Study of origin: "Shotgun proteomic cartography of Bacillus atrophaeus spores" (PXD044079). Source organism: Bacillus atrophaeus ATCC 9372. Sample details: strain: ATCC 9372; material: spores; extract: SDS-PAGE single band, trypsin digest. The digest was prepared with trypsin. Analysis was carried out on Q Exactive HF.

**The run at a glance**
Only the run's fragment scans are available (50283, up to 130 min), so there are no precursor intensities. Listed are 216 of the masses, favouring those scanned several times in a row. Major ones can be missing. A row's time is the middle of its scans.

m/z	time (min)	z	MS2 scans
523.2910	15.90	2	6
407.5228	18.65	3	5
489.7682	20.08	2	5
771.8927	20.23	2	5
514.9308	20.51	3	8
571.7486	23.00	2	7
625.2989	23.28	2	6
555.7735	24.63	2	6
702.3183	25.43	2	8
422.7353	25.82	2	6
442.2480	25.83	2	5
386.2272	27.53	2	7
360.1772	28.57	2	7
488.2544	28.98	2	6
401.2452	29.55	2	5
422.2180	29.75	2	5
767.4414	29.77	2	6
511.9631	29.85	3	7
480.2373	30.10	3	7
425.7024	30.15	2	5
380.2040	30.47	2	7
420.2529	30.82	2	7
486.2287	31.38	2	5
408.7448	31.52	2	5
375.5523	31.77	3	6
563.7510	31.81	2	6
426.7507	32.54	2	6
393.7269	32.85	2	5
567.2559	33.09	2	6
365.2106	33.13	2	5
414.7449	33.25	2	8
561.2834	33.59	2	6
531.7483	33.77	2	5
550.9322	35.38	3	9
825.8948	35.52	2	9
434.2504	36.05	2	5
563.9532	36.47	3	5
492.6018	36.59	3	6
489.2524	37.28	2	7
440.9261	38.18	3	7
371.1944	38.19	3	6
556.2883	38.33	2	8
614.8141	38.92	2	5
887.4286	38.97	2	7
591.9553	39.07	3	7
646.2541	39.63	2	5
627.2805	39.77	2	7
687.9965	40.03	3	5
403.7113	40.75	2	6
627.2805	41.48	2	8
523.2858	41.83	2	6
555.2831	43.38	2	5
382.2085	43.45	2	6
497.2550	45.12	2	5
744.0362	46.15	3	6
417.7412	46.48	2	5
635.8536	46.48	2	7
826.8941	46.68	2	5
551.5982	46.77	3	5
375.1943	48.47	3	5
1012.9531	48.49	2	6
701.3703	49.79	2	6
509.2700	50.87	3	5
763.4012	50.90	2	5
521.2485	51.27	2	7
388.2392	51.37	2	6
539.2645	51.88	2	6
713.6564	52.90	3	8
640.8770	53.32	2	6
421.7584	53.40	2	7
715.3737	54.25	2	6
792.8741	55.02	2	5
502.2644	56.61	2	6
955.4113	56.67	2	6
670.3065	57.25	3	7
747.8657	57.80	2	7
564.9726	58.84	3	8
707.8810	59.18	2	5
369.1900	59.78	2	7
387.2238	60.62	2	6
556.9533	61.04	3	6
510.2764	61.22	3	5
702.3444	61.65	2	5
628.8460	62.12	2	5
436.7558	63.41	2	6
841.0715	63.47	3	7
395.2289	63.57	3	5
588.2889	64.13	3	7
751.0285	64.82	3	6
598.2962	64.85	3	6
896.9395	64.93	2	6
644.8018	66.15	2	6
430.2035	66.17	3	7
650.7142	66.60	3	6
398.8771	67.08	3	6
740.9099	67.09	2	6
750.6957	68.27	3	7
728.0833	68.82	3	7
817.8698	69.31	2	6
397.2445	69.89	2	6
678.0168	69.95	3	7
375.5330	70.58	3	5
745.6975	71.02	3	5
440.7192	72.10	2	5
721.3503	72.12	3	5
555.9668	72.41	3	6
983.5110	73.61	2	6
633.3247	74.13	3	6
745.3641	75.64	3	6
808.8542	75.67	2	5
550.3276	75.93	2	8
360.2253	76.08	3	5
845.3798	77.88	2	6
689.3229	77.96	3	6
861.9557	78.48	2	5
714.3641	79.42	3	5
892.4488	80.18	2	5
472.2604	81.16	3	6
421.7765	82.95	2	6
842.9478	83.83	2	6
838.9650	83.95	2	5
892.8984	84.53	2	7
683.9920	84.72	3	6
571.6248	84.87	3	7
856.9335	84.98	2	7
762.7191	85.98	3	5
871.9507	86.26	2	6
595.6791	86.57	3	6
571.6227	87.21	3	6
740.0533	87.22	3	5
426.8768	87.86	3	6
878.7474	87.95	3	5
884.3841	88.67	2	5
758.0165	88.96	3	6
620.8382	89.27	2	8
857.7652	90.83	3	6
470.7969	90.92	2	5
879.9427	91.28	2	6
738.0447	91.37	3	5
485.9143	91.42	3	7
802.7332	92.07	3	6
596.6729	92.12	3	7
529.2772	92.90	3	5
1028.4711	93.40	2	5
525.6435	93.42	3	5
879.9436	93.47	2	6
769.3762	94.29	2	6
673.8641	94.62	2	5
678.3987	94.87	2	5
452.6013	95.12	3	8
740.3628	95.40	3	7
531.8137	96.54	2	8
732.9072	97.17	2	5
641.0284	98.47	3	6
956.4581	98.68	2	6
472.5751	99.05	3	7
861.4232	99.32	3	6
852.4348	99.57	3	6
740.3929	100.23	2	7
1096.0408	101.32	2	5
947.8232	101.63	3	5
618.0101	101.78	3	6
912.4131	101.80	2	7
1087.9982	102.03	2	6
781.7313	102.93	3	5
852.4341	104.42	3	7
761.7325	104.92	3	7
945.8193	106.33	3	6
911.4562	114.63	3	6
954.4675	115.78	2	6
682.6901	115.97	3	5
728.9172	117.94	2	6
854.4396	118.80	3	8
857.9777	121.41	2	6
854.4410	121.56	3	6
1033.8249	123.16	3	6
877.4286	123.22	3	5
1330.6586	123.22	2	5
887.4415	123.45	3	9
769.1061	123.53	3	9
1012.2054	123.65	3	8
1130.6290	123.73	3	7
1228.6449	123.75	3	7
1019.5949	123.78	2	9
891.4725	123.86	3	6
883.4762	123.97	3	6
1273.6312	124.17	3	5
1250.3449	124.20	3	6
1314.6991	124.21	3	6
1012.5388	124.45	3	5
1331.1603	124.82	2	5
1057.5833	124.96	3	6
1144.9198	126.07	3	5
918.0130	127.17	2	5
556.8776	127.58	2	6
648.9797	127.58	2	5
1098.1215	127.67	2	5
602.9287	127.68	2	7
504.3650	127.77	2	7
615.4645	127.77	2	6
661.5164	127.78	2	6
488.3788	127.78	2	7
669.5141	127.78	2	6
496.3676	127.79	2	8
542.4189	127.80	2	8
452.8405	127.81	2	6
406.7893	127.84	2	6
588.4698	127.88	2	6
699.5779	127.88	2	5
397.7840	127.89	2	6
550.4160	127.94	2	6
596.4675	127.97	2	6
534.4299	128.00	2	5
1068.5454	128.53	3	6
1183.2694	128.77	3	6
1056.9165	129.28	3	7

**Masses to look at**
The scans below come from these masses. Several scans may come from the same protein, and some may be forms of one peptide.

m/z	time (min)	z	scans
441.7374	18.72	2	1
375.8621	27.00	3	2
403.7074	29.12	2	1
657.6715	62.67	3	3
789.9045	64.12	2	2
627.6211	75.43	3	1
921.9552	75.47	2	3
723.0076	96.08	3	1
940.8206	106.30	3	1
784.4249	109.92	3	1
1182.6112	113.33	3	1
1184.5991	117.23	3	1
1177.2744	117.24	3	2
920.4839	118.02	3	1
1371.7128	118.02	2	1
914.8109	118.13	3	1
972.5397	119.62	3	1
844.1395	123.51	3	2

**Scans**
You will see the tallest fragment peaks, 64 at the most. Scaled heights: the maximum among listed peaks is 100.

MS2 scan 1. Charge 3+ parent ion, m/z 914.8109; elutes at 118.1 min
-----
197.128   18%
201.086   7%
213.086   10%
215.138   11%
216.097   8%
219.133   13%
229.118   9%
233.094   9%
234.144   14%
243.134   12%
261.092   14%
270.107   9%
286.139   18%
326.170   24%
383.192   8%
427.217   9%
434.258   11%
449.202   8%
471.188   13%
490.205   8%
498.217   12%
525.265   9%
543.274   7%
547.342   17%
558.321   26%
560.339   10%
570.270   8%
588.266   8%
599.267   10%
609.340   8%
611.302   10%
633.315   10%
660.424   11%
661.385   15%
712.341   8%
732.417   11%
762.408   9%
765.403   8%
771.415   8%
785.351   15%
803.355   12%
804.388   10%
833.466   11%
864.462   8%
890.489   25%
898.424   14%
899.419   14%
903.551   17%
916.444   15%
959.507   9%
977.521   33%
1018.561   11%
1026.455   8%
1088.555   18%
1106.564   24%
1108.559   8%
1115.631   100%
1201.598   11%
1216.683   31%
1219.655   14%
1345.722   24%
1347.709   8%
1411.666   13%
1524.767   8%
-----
Candidate sequences:
1) EMIDVNTIIGDPVETPDGSVILTVSK [firm, 99%]
Protein: YtfJ (BATR1942_12485, A0ABN3ZEK2)
Explained peaks:
1115.63 → y11
1216.68 → y12
558.32 → y11^2+
326.17 → int PVE
1345.72 → y13
197.13 → int PV
903.55 → y9
547.34 → y5
916.44 → b8
785.35 → b7-H2O
234.14 → y2
899.42 → b8-NH3
261.09 → b2
898.42 → b8-H2O
471.19 → b4-H2O
803.36 → b7
1018.56 → y10
1201.60 → b11
660.42 → y6
215.14 → int TI
434.26 → y4
213.09 → int DP
229.12 → int ID
233.09 → a2
427.22 → int PVET
270.11 → int GDP
762.41 → y15-H2O^2+
570.27 → b5-H2O
383.19 → int IGDP
771.42 → y15^2+
216.10 → int NT
588.27 → b5
Apparently also in the isolation window: GIDYLAQGTLYTDIIESGTATAQTIK, charge 3, m/z 915.14; its peaks: b3 286.14, b4 449.20, y5 560.34, y6 661.39, y8 833.47, y9 890.49, y10 977.52, y11 1106.56, y12 1219.66, b13 1411.67

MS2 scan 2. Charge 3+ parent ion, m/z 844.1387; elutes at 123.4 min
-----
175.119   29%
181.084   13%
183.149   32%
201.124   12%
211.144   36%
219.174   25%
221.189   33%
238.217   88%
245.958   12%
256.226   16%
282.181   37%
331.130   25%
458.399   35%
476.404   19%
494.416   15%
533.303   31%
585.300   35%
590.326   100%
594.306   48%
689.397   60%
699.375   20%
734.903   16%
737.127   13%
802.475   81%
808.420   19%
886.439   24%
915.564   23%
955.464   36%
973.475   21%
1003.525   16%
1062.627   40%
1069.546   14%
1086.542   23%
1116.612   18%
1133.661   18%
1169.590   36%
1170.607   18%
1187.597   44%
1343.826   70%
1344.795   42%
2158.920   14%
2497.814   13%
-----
Candidate sequences:
1) LPFGGGSGGGVSITPIAFLIVGTTGVR [good, 95%]
2) PLFGGGSGGGVSITPIAFLIVGTTGVR [speculative, 5%]
These differ by one swap of neighbours.
Protein: YtfJ (BATR1942_12485, A0ABN3ZEK2)
Explained peaks (top candidate):
590.33 → y6
802.48 → y8
689.40 → y7
1187.60 → b14
1062.63 → y10
282.18 → int PIA
955.46 → b12-H2O
1169.59 → b14-H2O
211.14 → b2
183.15 → a2
533.30 → y5
175.12 → y1
886.44 → b11
1086.54 → b13
915.56 → y9
973.48 → b12
1133.66 → y11
201.12 → int SI

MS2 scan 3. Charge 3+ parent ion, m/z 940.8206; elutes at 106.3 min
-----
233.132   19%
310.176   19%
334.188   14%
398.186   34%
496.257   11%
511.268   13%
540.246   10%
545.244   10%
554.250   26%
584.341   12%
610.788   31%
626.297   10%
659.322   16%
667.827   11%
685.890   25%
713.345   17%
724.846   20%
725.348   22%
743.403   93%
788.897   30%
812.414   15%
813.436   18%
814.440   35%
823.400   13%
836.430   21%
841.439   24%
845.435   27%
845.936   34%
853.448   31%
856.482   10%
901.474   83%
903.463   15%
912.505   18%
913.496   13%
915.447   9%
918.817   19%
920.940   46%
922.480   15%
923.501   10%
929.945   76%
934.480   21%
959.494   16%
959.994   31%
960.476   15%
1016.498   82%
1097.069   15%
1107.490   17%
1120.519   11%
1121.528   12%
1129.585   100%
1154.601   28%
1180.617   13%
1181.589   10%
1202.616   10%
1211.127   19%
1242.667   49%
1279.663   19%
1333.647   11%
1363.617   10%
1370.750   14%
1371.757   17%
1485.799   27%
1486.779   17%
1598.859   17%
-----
Candidate sequences:
1) M[Oxidation]LHLDENTHLIDKLLDSAPQTIER isolated at M+2 [firm, 99%]
Protein: YtfJ (BATR1942_12485, A0ABN3ZEK2)
Explained peaks:
1129.59 → y10
743.40 → y6
901.47 → y8
1016.50 → y9
1242.67 → y11
814.44 → y7
845.94 → b14^2+ iso1
398.19 → b3
610.79 → b10^2+
959.99 → b16^2+ iso1
853.45 → y22^3+
788.90 → b13^2+
1154.60 → y20^2+
845.44 → b14^2+
1485.80 → y13
554.25 → b9^2+
685.89 → y12^2+
725.35 → b12^2+ iso1
836.43 → b14-H2O^2+
934.48 → prec-NH3^3+
724.85 → b12^2+
1211.13 → y21^2+
1279.66 → y22^2+
918.82 → prec-CH4SO^3+
233.13 → a2
1107.49 → b9
1371.76 → y12 iso1
1598.86 → y14
959.49 → b16^2+
1097.07 → y19^2+
1370.75 → y12
334.19 → b3-CH4SO
511.27 → b4
1333.65 → b11
1202.62 → y21-NH3^2+
856.48 → y15^2+
545.24 → b9-H2O^2+
626.30 → b5

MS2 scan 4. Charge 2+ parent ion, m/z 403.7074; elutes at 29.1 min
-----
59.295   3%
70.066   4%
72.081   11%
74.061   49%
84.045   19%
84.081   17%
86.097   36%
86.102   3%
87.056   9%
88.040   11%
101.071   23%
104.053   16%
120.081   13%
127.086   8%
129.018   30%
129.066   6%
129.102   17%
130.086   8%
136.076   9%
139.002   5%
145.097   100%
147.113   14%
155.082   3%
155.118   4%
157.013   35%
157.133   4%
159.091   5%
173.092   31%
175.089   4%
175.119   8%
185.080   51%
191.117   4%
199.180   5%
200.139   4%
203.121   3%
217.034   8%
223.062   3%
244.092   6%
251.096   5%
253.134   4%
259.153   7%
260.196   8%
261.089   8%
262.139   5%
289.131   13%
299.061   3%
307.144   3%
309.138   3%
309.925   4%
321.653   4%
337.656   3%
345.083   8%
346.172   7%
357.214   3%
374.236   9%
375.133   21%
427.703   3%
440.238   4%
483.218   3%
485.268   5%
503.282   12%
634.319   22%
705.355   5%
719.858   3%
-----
Candidate sequences:
1) TAMENLK [firm, 99%]
Protein: YtfJ (BATR1942_12485, A0ABN3ZEK2)
Explained peaks:
145.10 → a2
74.06 → a1
86.10 → imm(L/I)
173.09 → b2
634.32 → y5
375.13 → int MEN
84.05 → imm(E-H2O)
84.08 → imm(K-NH3)
129.10 → y1-H2O
104.05 → imm(M)
147.11 → y1
503.28 → y4
87.06 → imm(N)
374.24 → y3
260.20 → y2
261.09 → int ME
130.09 → y1-NH3
244.09 → int EN
705.36 → y6
485.27 → y4-H2O
155.08 → b2-H2O
357.21 → y3-NH3

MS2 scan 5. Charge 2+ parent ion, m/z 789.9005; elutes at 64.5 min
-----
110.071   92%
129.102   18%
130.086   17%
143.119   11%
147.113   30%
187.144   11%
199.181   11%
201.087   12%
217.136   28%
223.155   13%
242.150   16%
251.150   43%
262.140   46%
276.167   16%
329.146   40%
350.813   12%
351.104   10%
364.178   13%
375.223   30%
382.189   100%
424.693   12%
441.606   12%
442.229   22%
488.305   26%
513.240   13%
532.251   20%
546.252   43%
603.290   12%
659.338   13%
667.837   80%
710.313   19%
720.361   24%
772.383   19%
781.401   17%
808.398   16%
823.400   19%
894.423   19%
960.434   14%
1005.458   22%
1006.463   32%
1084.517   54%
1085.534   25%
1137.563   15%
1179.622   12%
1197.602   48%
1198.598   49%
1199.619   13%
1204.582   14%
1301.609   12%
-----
Candidate sequences:
1) MLHLDENTHLIDK [firm, 99%]
Protein: YtfJ (BATR1942_12485, A0ABN3ZEK2)
Explained peaks:
382.19 → b3
110.07 → imm(H)
667.84 → y11^2+
1084.52 → y9
1198.60 → y10 iso1
1197.60 → y10
262.14 → y2
251.15 → int LH
546.25 → b9^2+
147.11 → y1
375.22 → y3
217.14 → a2
488.31 → y4
129.10 → y1-H2O
130.09 → y1-NH3
781.40 → prec-NH3^2+
1204.58 → b10
364.18 → b3-H2O
659.34 → b11^2+
223.16 → int LH-CO

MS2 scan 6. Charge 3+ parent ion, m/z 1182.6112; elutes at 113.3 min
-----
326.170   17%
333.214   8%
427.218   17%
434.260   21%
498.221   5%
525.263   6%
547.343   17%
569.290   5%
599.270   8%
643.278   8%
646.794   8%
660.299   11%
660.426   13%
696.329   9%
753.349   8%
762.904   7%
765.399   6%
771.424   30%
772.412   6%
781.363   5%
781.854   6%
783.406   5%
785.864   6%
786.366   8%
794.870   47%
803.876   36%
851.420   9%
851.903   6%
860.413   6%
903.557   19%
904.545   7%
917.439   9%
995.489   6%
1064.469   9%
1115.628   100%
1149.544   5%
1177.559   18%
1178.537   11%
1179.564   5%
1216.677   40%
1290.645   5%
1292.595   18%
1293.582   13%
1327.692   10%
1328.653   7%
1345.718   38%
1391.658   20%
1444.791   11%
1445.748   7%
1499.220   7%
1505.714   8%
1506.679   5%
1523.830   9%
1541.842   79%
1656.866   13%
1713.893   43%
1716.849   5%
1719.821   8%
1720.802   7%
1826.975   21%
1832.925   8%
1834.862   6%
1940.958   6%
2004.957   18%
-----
Compared with scan 1, the neutral mass is about 803.40 Da heavier. The peaks in common include that scan's y4, y5, y6, y9, y11, y12, y13 and y15^2+. Shifted by that mass: that scan's b2 to 1064.47 (b9 here), b5 to 1391.66 (b12 here), b8 to 1719.82 (b15 here), b11 to 2004.96 (b18 here).
Candidate sequences:
1) TAMENLKEM[Oxidation]IDVNTIIGDPVETPDGSVILTVSK [good, 90%]
Protein: YtfJ (BATR1942_12485, A0ABN3ZEK2)
Explained peaks:
1115.63 → y11
1541.84 → y15
794.87 → b14-H2O^2+
1713.89 → y17
1216.68 → y12
1345.72 → y13
803.88 → b14^2+
771.42 → y15^2+
434.26 → y4
1826.98 → y18
1391.66 → b12
903.56 → y9
1292.60 → b11
2004.96 → b18
1177.56 → b10
547.34 → y5
427.22 → int PVET
326.17 → int PVE
660.43 → y6
1656.87 → y16
660.30 → b6
1444.79 → y14
1327.69 → y13-H2O
1064.47 → b9
917.44 → b8
696.33 → b12^2+
851.42 → b15-H2O^2+
1523.83 → y15-H2O
1832.93 → b16
333.21 → y3
1505.71 → b13
1719.82 → b15
646.79 → b11^2+
753.35 → b13^2+
643.28 → b6-NH3
762.90 → y15-NH3^2+
1940.96 → b18-CH4SO
851.90 → b15-NH3^2+
860.41 → b15^2+
569.29 → int PDGSVI

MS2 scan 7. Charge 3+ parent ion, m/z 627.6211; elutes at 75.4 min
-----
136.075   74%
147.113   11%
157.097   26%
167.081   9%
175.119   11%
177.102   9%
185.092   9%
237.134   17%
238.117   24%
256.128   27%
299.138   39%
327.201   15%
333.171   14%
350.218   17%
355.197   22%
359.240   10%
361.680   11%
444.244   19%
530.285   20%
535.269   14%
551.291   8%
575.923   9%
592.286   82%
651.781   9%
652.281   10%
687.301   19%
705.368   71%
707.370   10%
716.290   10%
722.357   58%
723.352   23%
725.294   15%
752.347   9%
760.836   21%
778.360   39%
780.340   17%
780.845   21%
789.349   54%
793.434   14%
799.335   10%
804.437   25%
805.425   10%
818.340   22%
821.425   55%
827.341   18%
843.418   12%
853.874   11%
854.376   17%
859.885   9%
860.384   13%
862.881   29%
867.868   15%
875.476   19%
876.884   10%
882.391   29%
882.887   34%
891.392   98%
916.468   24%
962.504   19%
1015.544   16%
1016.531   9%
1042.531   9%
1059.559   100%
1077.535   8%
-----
Candidate sequences:
1) VGFGFAAGGSEFGSKPAEK, carrying a calcium ion in place of two protons (+37.947 Da) at an undetermined site [tentative, 40%]
Protein: YtfJ (BATR1942_12485, A0ABN3ZEK2), if the peptide is right
Explained peaks:
891.39 → y18^2+
789.35 → y16^2+
882.89 → y18-NH3^2+
862.88 → y17^2+
882.39 → y18-H2O^2+
157.10 → b2
780.85 → y16-H2O^2+ iso1
760.84 → y15^2+
687.30 → y14^2+
444.24 → y4
854.38 → y17-NH3^2+
780.34 → y16-H2O^2+
867.87 → b18^2+
853.87 → y17-H2O^2+
147.11 → y1
652.28 → y13^2+ iso1
651.78 → y13^2+

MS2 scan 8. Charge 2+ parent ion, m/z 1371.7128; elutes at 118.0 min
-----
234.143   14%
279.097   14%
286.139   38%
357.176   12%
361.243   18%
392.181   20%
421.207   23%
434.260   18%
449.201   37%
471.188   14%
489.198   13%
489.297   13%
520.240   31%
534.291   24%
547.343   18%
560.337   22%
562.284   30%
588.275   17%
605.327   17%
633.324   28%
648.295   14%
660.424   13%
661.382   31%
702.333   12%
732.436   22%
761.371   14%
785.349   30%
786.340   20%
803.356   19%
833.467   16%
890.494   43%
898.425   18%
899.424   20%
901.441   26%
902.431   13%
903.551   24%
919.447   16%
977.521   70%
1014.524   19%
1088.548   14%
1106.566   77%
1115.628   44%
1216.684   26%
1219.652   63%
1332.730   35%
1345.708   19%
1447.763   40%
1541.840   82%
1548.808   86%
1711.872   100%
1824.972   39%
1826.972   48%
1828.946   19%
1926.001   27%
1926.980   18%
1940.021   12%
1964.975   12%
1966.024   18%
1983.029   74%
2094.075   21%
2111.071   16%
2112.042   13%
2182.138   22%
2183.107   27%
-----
The same neutral mass as scan 1, in a different charge state and at about the same time. The peaks in common include scan 1's y2, y4, y5, y6, y9, y11, y12 and y13.
Candidate sequences:
1) EMIDVNTIIGDPVETPDGSVILTVSK [firm, 99%]
Protein: YtfJ (BATR1942_12485, A0ABN3ZEK2)
Explained peaks:
1541.84 → y15
1826.97 → y18
1115.63 → y11
286.14 → int IGD
785.35 → b7-H2O
1216.68 → y12
903.55 → y9
786.34 → b7-NH3
899.42 → b8-NH3
803.36 → b7
1345.71 → y13
547.34 → y5
434.26 → y4
898.43 → b8-H2O
588.28 → b5
471.19 → b4-H2O
234.14 → y2
660.42 → y6
489.20 → b4
1940.02 → y19

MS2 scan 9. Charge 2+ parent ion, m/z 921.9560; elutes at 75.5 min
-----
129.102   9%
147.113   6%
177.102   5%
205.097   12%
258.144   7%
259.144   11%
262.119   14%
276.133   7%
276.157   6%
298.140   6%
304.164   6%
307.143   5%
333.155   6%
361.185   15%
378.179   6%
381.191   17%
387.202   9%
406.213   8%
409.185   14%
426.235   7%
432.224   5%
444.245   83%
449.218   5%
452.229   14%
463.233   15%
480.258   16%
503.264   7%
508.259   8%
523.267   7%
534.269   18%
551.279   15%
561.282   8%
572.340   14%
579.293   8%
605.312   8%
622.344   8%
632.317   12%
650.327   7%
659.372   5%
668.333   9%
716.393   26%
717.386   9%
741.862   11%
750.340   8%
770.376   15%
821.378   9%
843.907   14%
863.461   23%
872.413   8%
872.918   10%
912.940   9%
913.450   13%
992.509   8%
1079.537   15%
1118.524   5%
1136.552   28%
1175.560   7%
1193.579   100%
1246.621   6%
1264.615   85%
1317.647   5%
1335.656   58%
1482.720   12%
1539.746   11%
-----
Candidate sequences:
1) VGFGFAAGGSEFGSKPAEK [firm, 99%]
Protein: YtfJ (BATR1942_12485, A0ABN3ZEK2)
Explained peaks:
1193.58 → y12
1264.62 → y13
444.25 → y4
1335.66 → y14
1136.55 → y11
716.39 → y7
863.46 → y8
480.26 → a5
770.38 → y16^2+
1079.54 → y10
361.19 → b4
572.34 → y5
262.12 → int GFG
409.19 → int GFGF
843.91 → y17^2+
913.45 → prec-NH3^2+
1482.72 → y15
632.32 → b7-H2O
205.10 → int GF
1539.75 → y16
741.86 → y15^2+
872.92 → y18^2+ iso1
912.94 → prec-H2O^2+
129.10 → a2
668.33 → y14^2+
561.28 → b6-H2O
872.41 → y18^2+
992.51 → y9
579.29 → b6
508.26 → b5
1175.56 → y12-H2O
276.13 → int GFA
650.33 → b7
426.24 → y4-H2O
258.14 → y2-H2O
1246.62 → y13-H2O
147.11 → y1
276.16 → y2
298.14 → int PAE
304.16 → b3
177.10 → int GF-CO
1317.65 → y14-H2O
659.37 → y6

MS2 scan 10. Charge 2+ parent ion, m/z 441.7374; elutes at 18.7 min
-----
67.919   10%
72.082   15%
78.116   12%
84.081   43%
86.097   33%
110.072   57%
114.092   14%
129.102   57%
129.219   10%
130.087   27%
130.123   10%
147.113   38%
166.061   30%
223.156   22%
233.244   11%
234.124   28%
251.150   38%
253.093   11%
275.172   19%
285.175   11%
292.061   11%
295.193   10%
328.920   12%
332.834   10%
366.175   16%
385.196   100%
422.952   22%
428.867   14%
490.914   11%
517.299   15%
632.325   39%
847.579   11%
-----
Candidate sequences:
1) LHDLEGAK [firm, 99%]
Protein: S-ribosylhomocysteine lyase (luxS, A0ABM5M0I2)
Explained peaks:
385.20 → y7^2+
110.07 → imm(H)
129.10 → y1-H2O
84.08 → imm(K-NH3)
632.33 → y6
251.15 → b2
147.11 → y1
86.10 → imm(L/I)
130.09 → y1-NH3
223.16 → a2
275.17 → y3
366.18 → b3
517.30 → y5
253.09 → int HD

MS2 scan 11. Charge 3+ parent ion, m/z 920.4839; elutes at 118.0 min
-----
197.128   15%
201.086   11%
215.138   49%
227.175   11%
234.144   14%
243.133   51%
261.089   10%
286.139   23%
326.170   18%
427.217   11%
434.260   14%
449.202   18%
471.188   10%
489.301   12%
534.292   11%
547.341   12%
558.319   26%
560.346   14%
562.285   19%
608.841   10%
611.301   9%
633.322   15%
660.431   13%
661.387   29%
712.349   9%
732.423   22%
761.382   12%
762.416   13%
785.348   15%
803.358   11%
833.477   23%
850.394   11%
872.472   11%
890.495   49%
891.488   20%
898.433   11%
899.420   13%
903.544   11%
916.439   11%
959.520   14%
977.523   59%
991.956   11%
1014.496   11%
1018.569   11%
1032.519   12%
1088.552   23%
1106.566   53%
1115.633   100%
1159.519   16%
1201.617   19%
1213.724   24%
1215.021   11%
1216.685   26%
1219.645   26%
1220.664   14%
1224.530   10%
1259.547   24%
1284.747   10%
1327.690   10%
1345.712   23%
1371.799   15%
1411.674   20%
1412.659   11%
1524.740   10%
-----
Candidate sequences:
1) EMIDVNTIIGDP[Oxidation]VETPDGSVILTVSK isolated at M+1 [good, 90%]
Protein: YtfJ (BATR1942_12485, A0ABN3ZEK2)
Explained peaks:
1115.63 → y11
558.32 → y11^2+
1216.69 → y12
1345.71 → y13
286.14 → int IGD
785.35 → b7-H2O
434.26 → y4
234.14 → y2
899.42 → b8-NH3
660.43 → y6
547.34 → y5
903.54 → y9
916.44 → b8
427.22 → int VETP
898.43 → b8-H2O
803.36 → b7
1018.57 → y10
608.84 → y12^2+
1524.74 → b14-H2O
471.19 → b4-H2O
261.09 → b2
1327.69 → y13-H2O

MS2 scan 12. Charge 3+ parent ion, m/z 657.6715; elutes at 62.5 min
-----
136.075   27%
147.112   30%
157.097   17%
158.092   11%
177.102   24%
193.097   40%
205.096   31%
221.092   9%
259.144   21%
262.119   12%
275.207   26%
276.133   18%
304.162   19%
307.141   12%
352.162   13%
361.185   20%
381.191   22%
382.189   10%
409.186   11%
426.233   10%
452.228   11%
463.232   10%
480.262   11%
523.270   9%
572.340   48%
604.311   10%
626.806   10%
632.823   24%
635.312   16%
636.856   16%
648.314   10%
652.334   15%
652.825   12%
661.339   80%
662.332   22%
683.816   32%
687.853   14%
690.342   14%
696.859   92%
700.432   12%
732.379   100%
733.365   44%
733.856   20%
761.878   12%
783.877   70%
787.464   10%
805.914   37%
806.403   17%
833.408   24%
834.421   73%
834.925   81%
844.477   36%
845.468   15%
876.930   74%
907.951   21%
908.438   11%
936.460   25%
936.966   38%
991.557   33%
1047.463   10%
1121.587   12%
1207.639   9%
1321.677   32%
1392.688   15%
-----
Relative to scan 9, the neutral mass is about 128.10 Da heavier. The peaks in common include scan 9's b3, b4 and y1. Moved by the same mass: that scan's y4 to 572.34 (y5 here), y5 to 700.43 (y6 here), y6 to 787.46 (y7 here), y7 to 844.48 (y8 here), y8 to 991.56 (y9 here).
Candidate sequences:
1) VGFGFAAGGSEFGSKPAEKK [firm, 99%]
Protein: YtfJ (BATR1942_12485, A0ABN3ZEK2)
Explained peaks:
732.38 → y15^2+
696.86 → y14^2+
834.93 → y17^2+ iso1
661.34 → y13^2+
834.42 → y17^2+
572.34 → y5
936.97 → y19^2+ iso1
805.91 → y16^2+
844.48 → y8
991.56 → y9
1321.68 → y13
205.10 → int GF
147.11 → y1
275.21 → y2
936.46 → y19^2+
632.82 → y12^2+
833.41 → b10-H2O
177.10 → int GF-CO
907.95 → y18^2+
361.19 → b4
304.16 → b3
276.13 → int GFA
157.10 → b2
1392.69 → y14
652.33 → y13-H2O^2+
687.85 → y14-H2O^2+
352.16 → int FGF
700.43 → y6
262.12 → int GFG
652.83 → y13-NH3^2+
409.19 → int GFGF
787.46 → y7
604.31 → y11^2+
426.23 → int KPAE
1207.64 → y11

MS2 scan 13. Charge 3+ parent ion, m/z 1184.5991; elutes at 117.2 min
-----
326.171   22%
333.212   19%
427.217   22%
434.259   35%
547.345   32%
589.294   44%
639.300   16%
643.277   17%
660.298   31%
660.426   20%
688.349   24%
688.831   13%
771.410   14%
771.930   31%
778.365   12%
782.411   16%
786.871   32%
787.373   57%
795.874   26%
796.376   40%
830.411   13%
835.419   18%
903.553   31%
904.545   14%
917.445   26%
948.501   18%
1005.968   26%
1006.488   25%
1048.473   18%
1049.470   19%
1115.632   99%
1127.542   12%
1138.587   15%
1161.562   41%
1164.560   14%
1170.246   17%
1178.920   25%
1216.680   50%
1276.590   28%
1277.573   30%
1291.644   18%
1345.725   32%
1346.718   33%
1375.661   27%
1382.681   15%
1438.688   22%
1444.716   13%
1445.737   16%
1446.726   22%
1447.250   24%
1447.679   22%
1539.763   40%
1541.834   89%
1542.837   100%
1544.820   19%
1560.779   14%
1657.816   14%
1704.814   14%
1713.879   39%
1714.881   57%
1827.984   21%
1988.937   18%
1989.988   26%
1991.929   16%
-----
Relative to scan 6, the neutral mass is about 5.96 Da heavier. Shared peaks include that scan's y5, y6, y9, y11, y12, y13, y15 and y15^2+.
Candidate sequences:
1) TAMENLKEMIDVNTIIGDPVETPDGSVILTVSK with a sodium ion in place of a proton (+21.982 Da) (unlocalised) [good, 90%]
Protein: YtfJ (BATR1942_12485, A0ABN3ZEK2)
Explained peaks:
1542.84 → y15 iso1
1115.63 → y11
1541.83 → y15
787.37 → b14-NH3^2+
1216.68 → y12
1161.56 → b10
796.38 → b14^2+ iso1
434.26 → y4
1346.72 → y13 iso1
786.87 → b14-H2O^2+
1345.73 → y13
547.35 → y5
660.30 → b6
903.55 → y9
1276.59 → b11
1375.66 → b12
917.45 → b8
795.87 → b14^2+
1005.97 → b18^2+
1178.92 → prec-NH3^3+
427.22 → int PVET
1446.73 → y27^2+
326.17 → int PVE
660.43 → y6
1049.47 → b9 iso1
333.21 → y3
1048.47 → b9
643.28 → b6-NH3
639.30 → int PVETPD
1382.68 → y26^2+
1138.59 → y22^2+
771.41 → y15^2+

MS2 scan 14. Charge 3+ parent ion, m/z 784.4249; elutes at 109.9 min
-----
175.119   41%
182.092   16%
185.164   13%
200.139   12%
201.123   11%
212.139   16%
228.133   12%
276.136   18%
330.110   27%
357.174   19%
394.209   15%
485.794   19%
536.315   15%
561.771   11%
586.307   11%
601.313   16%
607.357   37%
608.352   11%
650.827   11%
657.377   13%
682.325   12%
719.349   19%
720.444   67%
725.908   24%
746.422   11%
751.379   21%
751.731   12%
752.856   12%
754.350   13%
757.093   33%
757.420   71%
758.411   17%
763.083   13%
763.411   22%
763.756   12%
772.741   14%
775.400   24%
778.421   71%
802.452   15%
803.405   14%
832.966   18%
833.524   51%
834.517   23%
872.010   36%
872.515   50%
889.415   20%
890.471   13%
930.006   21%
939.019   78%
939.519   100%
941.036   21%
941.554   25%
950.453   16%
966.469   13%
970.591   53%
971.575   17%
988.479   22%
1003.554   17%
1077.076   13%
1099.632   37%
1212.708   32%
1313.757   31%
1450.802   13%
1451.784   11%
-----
Candidate sequences:
1) QAM[Oxidation]KPDTIHTLEHLLAFTIR [firm, 99%]
Protein: S-ribosylhomocysteine lyase (luxS, A0ABM5M0I2)
Explained peaks:
939.52 → y16^2+ iso1
939.02 → y16^2+
778.42 → prec-H2O^3+
720.44 → y6
970.59 → y8
833.52 → y7
175.12 → y1
607.36 → y5
1099.63 → y9
1212.71 → y10
1313.76 → y11
330.11 → b3-NH3
725.91 → y12^2+
930.01 → y16-H2O^2+
485.79 → y8^2+
832.97 → y14^2+
276.14 → int M[Oxidation]K
182.09 → b2-H2O
536.32 → y4
657.38 → y11^2+
1450.80 → y12
682.33 → b12-H2O^2+
561.77 → b10-NH3^2+

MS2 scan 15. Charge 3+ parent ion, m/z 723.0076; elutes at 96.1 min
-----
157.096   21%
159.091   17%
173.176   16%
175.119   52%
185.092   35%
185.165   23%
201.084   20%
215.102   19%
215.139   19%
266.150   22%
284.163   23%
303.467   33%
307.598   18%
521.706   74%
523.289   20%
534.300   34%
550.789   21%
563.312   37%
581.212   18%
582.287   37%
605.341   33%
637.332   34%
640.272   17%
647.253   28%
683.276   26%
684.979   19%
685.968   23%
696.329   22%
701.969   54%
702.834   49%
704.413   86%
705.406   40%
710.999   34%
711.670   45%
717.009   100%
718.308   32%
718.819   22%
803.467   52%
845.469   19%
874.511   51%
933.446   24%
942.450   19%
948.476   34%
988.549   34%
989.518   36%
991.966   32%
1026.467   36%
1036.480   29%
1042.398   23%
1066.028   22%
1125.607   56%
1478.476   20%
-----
Candidate sequences:
1) PSVESFELDHNAVVAPYVR, carrying a calcium ion in place of two protons (+37.947 Da) at an undetermined site [good, 90%]
Protein: S-ribosylhomocysteine lyase (luxS, A0ABM5M0I2)
Explained peaks:
717.01 → prec-H2O^3+
704.41 → y6
1125.61 → y10
175.12 → y1
803.47 → y7
874.51 → y8
563.31 → y10^2+
1026.47 → y18-H2O^2+
185.09 → b2
534.30 → y4
988.55 → y9
605.34 → y5
991.97 → y17^2+
647.25 → b11^2+
933.45 → y16-H2O^2+
1042.40 → b9
284.16 → b3
266.15 → b3-H2O
696.33 → y12^2+
157.10 → a2
942.45 → y16^2+

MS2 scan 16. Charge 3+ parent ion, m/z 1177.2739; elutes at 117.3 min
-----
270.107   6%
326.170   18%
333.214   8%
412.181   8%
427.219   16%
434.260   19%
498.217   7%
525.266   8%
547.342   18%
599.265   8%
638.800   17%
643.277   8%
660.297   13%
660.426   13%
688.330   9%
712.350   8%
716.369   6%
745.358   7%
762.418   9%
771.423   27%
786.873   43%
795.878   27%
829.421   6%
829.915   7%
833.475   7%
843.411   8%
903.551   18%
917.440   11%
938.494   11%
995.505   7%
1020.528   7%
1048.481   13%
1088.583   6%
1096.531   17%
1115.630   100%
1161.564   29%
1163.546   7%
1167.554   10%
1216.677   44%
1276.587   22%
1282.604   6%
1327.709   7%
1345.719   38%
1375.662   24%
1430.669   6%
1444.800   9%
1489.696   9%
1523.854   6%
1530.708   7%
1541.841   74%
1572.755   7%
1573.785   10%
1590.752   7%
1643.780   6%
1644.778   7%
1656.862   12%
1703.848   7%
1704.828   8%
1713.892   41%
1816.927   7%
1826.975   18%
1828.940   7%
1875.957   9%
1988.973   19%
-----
Against scan 6, this peptide measures about 16.01 Da lighter. Recurring here: that scan's y12, y13, y14, y15, y15^2+, y16, y17 and y18. Moved by the same mass, divided by the ion's charge: scan 6's b9 to 1048.48, b10 to 1161.56, b11 to 1276.59, b11^2+ to 638.80, b12 to 1375.66.
Candidate sequences:
1) TAMENLKEMIDVNTIIGDPVETPDGSVILTVSK [firm, 99%]
Protein: YtfJ (BATR1942_12485, A0ABN3ZEK2)
Explained peaks:
1115.63 → y11
1541.84 → y15
1216.68 → y12
786.87 → b14-H2O^2+
1713.89 → y17
1345.72 → y13
1161.56 → b10
795.88 → b14^2+
771.42 → y15^2+
1375.66 → b12
1276.59 → b11
1988.97 → b18
434.26 → y4
1826.98 → y18
326.17 → int PVE
547.34 → y5
903.55 → y9
638.80 → b11^2+
427.22 → int PVET
1048.48 → b9
660.43 → y6
660.30 → b6
1656.86 → y16
917.44 → b8
762.42 → y15-H2O^2+
1444.80 → y14
688.33 → b12^2+
1489.70 → b13
843.41 → b15-H2O^2+
333.21 → y3
643.28 → b6-NH3
1816.93 → b16
1703.85 → b15
1572.76 → b14-H2O
745.36 → b13^2+
1590.75 → b14
1327.71 → y13-H2O
1523.85 → y15-H2O
270.11 → int GDP

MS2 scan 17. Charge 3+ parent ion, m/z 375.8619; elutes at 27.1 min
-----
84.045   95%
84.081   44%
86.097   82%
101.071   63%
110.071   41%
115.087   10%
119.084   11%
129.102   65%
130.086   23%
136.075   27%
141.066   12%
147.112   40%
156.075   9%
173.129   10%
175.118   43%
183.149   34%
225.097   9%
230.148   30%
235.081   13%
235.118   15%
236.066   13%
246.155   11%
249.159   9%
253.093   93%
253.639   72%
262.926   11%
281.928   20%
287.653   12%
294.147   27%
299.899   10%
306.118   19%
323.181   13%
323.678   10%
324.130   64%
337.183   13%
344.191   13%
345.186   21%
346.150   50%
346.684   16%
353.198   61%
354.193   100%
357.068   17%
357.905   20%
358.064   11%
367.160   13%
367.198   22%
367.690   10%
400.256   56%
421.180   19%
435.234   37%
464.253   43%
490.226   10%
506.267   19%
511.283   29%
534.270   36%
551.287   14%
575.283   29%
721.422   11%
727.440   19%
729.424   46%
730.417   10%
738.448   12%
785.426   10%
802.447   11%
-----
Candidate sequences:
1) ADHPIQGLM[Oxidation]K [firm, 99%]
Protein: YtfJ (BATR1942_12485, A0ABN3ZEK2)
Explained peaks:
84.05 → imm(Q-NH3)
86.10 → imm(L/I)
129.10 → y1-H2O
324.13 → b3
101.07 → imm(Q)
353.20 → y6^2+
400.26 → y4-CH4SO
84.08 → imm(K-NH3)
464.25 → y4
110.07 → imm(H)
147.11 → y1
534.27 → b5
230.15 → y2-CH4SO
575.28 → y5-NH3
294.15 → y2
130.09 → y1-NH3
421.18 → b4
506.27 → a5
306.12 → b3-H2O
738.45 → y7-CH4SO
802.45 → y7
785.43 → y7-NH3

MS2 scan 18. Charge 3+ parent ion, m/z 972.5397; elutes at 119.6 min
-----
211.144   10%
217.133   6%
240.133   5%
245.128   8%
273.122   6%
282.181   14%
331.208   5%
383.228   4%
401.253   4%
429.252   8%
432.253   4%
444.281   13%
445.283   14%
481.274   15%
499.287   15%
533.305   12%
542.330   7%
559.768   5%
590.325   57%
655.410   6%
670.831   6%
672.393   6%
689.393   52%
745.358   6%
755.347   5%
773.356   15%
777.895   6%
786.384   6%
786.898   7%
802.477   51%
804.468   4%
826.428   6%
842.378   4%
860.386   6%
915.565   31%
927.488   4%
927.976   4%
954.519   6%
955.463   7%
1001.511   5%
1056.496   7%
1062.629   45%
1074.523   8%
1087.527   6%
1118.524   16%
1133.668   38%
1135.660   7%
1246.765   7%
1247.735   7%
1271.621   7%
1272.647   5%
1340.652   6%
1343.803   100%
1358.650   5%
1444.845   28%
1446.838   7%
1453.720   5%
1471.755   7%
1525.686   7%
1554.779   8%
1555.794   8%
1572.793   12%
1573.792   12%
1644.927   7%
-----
Compared with scan 2, this peptide measures about 385.20 Da heavier. The peaks in common include scan 2's y5, y6, y7, y8, y9, y10 and y11. Moved by the same mass: scan 2's b11 to 1271.62 (b14 here), b12 to 1358.65 (b15 here), b13 to 1471.76 (b16 here), b14 to 1572.79 (b17 here).
Candidate sequences:
1) EQKLPFGGGSGGGVSITPIAFLIVGTTGVR [firm, 99%]
Protein: YtfJ (BATR1942_12485, A0ABN3ZEK2)
Explained peaks:
1343.80 → y13
590.33 → y6
689.39 → y7
802.48 → y8
1062.63 → y10
1133.67 → y11
915.57 → y9
1444.85 → y14
499.29 → b4
481.27 → b4-H2O
282.18 → int PIA
445.28 → int IAFL
533.31 → y5
1573.79 → b17 iso1
1572.79 → b17
211.14 → int LP
1555.79 → b17-NH3
1554.78 → b17-H2O
429.25 → int PIAF
245.13 → int PF
1471.76 → b16
1246.77 → y12
1271.62 → b14
542.33 → int PIAFL
786.90 → b17^2+
777.90 → b17-H2O^2+
1340.65 → b15-H2O
672.39 → y13^2+
826.43 → b18-H2O^2+
217.13 → int PF-CO
670.83 → b15-H2O^2+
1358.65 → b15
1453.72 → b16-H2O
1001.51 → b10
331.21 → y3
383.23 → int TPIA
927.49 → b20^2+
432.25 → y4

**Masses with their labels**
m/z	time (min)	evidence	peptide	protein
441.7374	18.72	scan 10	LHDLEGAK	luxS
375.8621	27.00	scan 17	ADHPIQGLM[Oxidation]K	YtfJ (A0ABN3ZEK2)
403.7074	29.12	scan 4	TAMENLK	YtfJ (A0ABN3ZEK2)
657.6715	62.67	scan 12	VGFGFAAGGSEFGSKPAEKK	YtfJ (A0ABN3ZEK2)
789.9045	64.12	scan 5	MLHLDENTHLIDK	YtfJ (A0ABN3ZEK2)
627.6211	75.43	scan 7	VGFGFAAGGSEFGSKPAEK + a calcium ion in place of two protons (+37.947 Da) (site open) (only a guess)	YtfJ (A0ABN3ZEK2), if the peptide is right
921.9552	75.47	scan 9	VGFGFAAGGSEFGSKPAEK	YtfJ (A0ABN3ZEK2)
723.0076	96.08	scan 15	PSVESFELDHNAVVAPYVR and a calcium ion in place of two protons (+37.947 Da), position not fixed by the fragments	luxS
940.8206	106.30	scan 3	M[Oxidation]LHLDENTHLIDKLLDSAPQTIER isolated at M+2	YtfJ (A0ABN3ZEK2)
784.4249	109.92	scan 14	QAM[Oxidation]KPDTIHTLEHLLAFTIR	luxS
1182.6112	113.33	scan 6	TAMENLKEM[Oxidation]IDVNTIIGDPVETPDGSVILTVSK	YtfJ (A0ABN3ZEK2)
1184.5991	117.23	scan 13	TAMENLKEMIDVNTIIGDPVETPDGSVILTVSK, carrying a sodium ion in place of a proton (+21.982 Da) at an undetermined site	YtfJ (A0ABN3ZEK2)
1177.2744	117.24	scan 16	TAMENLKEMIDVNTIIGDPVETPDGSVILTVSK	YtfJ (A0ABN3ZEK2)
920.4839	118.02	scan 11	EMIDVNTIIGDP[Oxidation]VETPDGSVILTVSK isolated at M+1	YtfJ (A0ABN3ZEK2)
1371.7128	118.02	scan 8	EMIDVNTIIGDPVETPDGSVILTVSK	YtfJ (A0ABN3ZEK2)
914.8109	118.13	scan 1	EMIDVNTIIGDPVETPDGSVILTVSK	YtfJ (A0ABN3ZEK2)
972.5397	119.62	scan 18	EQKLPFGGGSGGGVSITPIAFLIVGTTGVR	YtfJ (A0ABN3ZEK2)
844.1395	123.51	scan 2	LPFGGGSGGGVSITPIAFLIVGTTGVR	YtfJ (A0ABN3ZEK2)

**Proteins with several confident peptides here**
- Scans 1, 2, 3, 4, 5, 6, 8, 9, 11, 12, 13, 16, 17 and 18: 10 peptides of YtfJ (BATR1942_12485, A0ABN3ZEK2). These scans cover residues 2-64 and 72-125 of its 146 residues. Scan 7 may belong here too.
- Scans 10, 14 and 15: 3 peptides of S-ribosylhomocysteine lyase (luxS, A0ABM5M0I2). These scans cover residues 2-20, 46-65 and 131-138 of its 157 residues.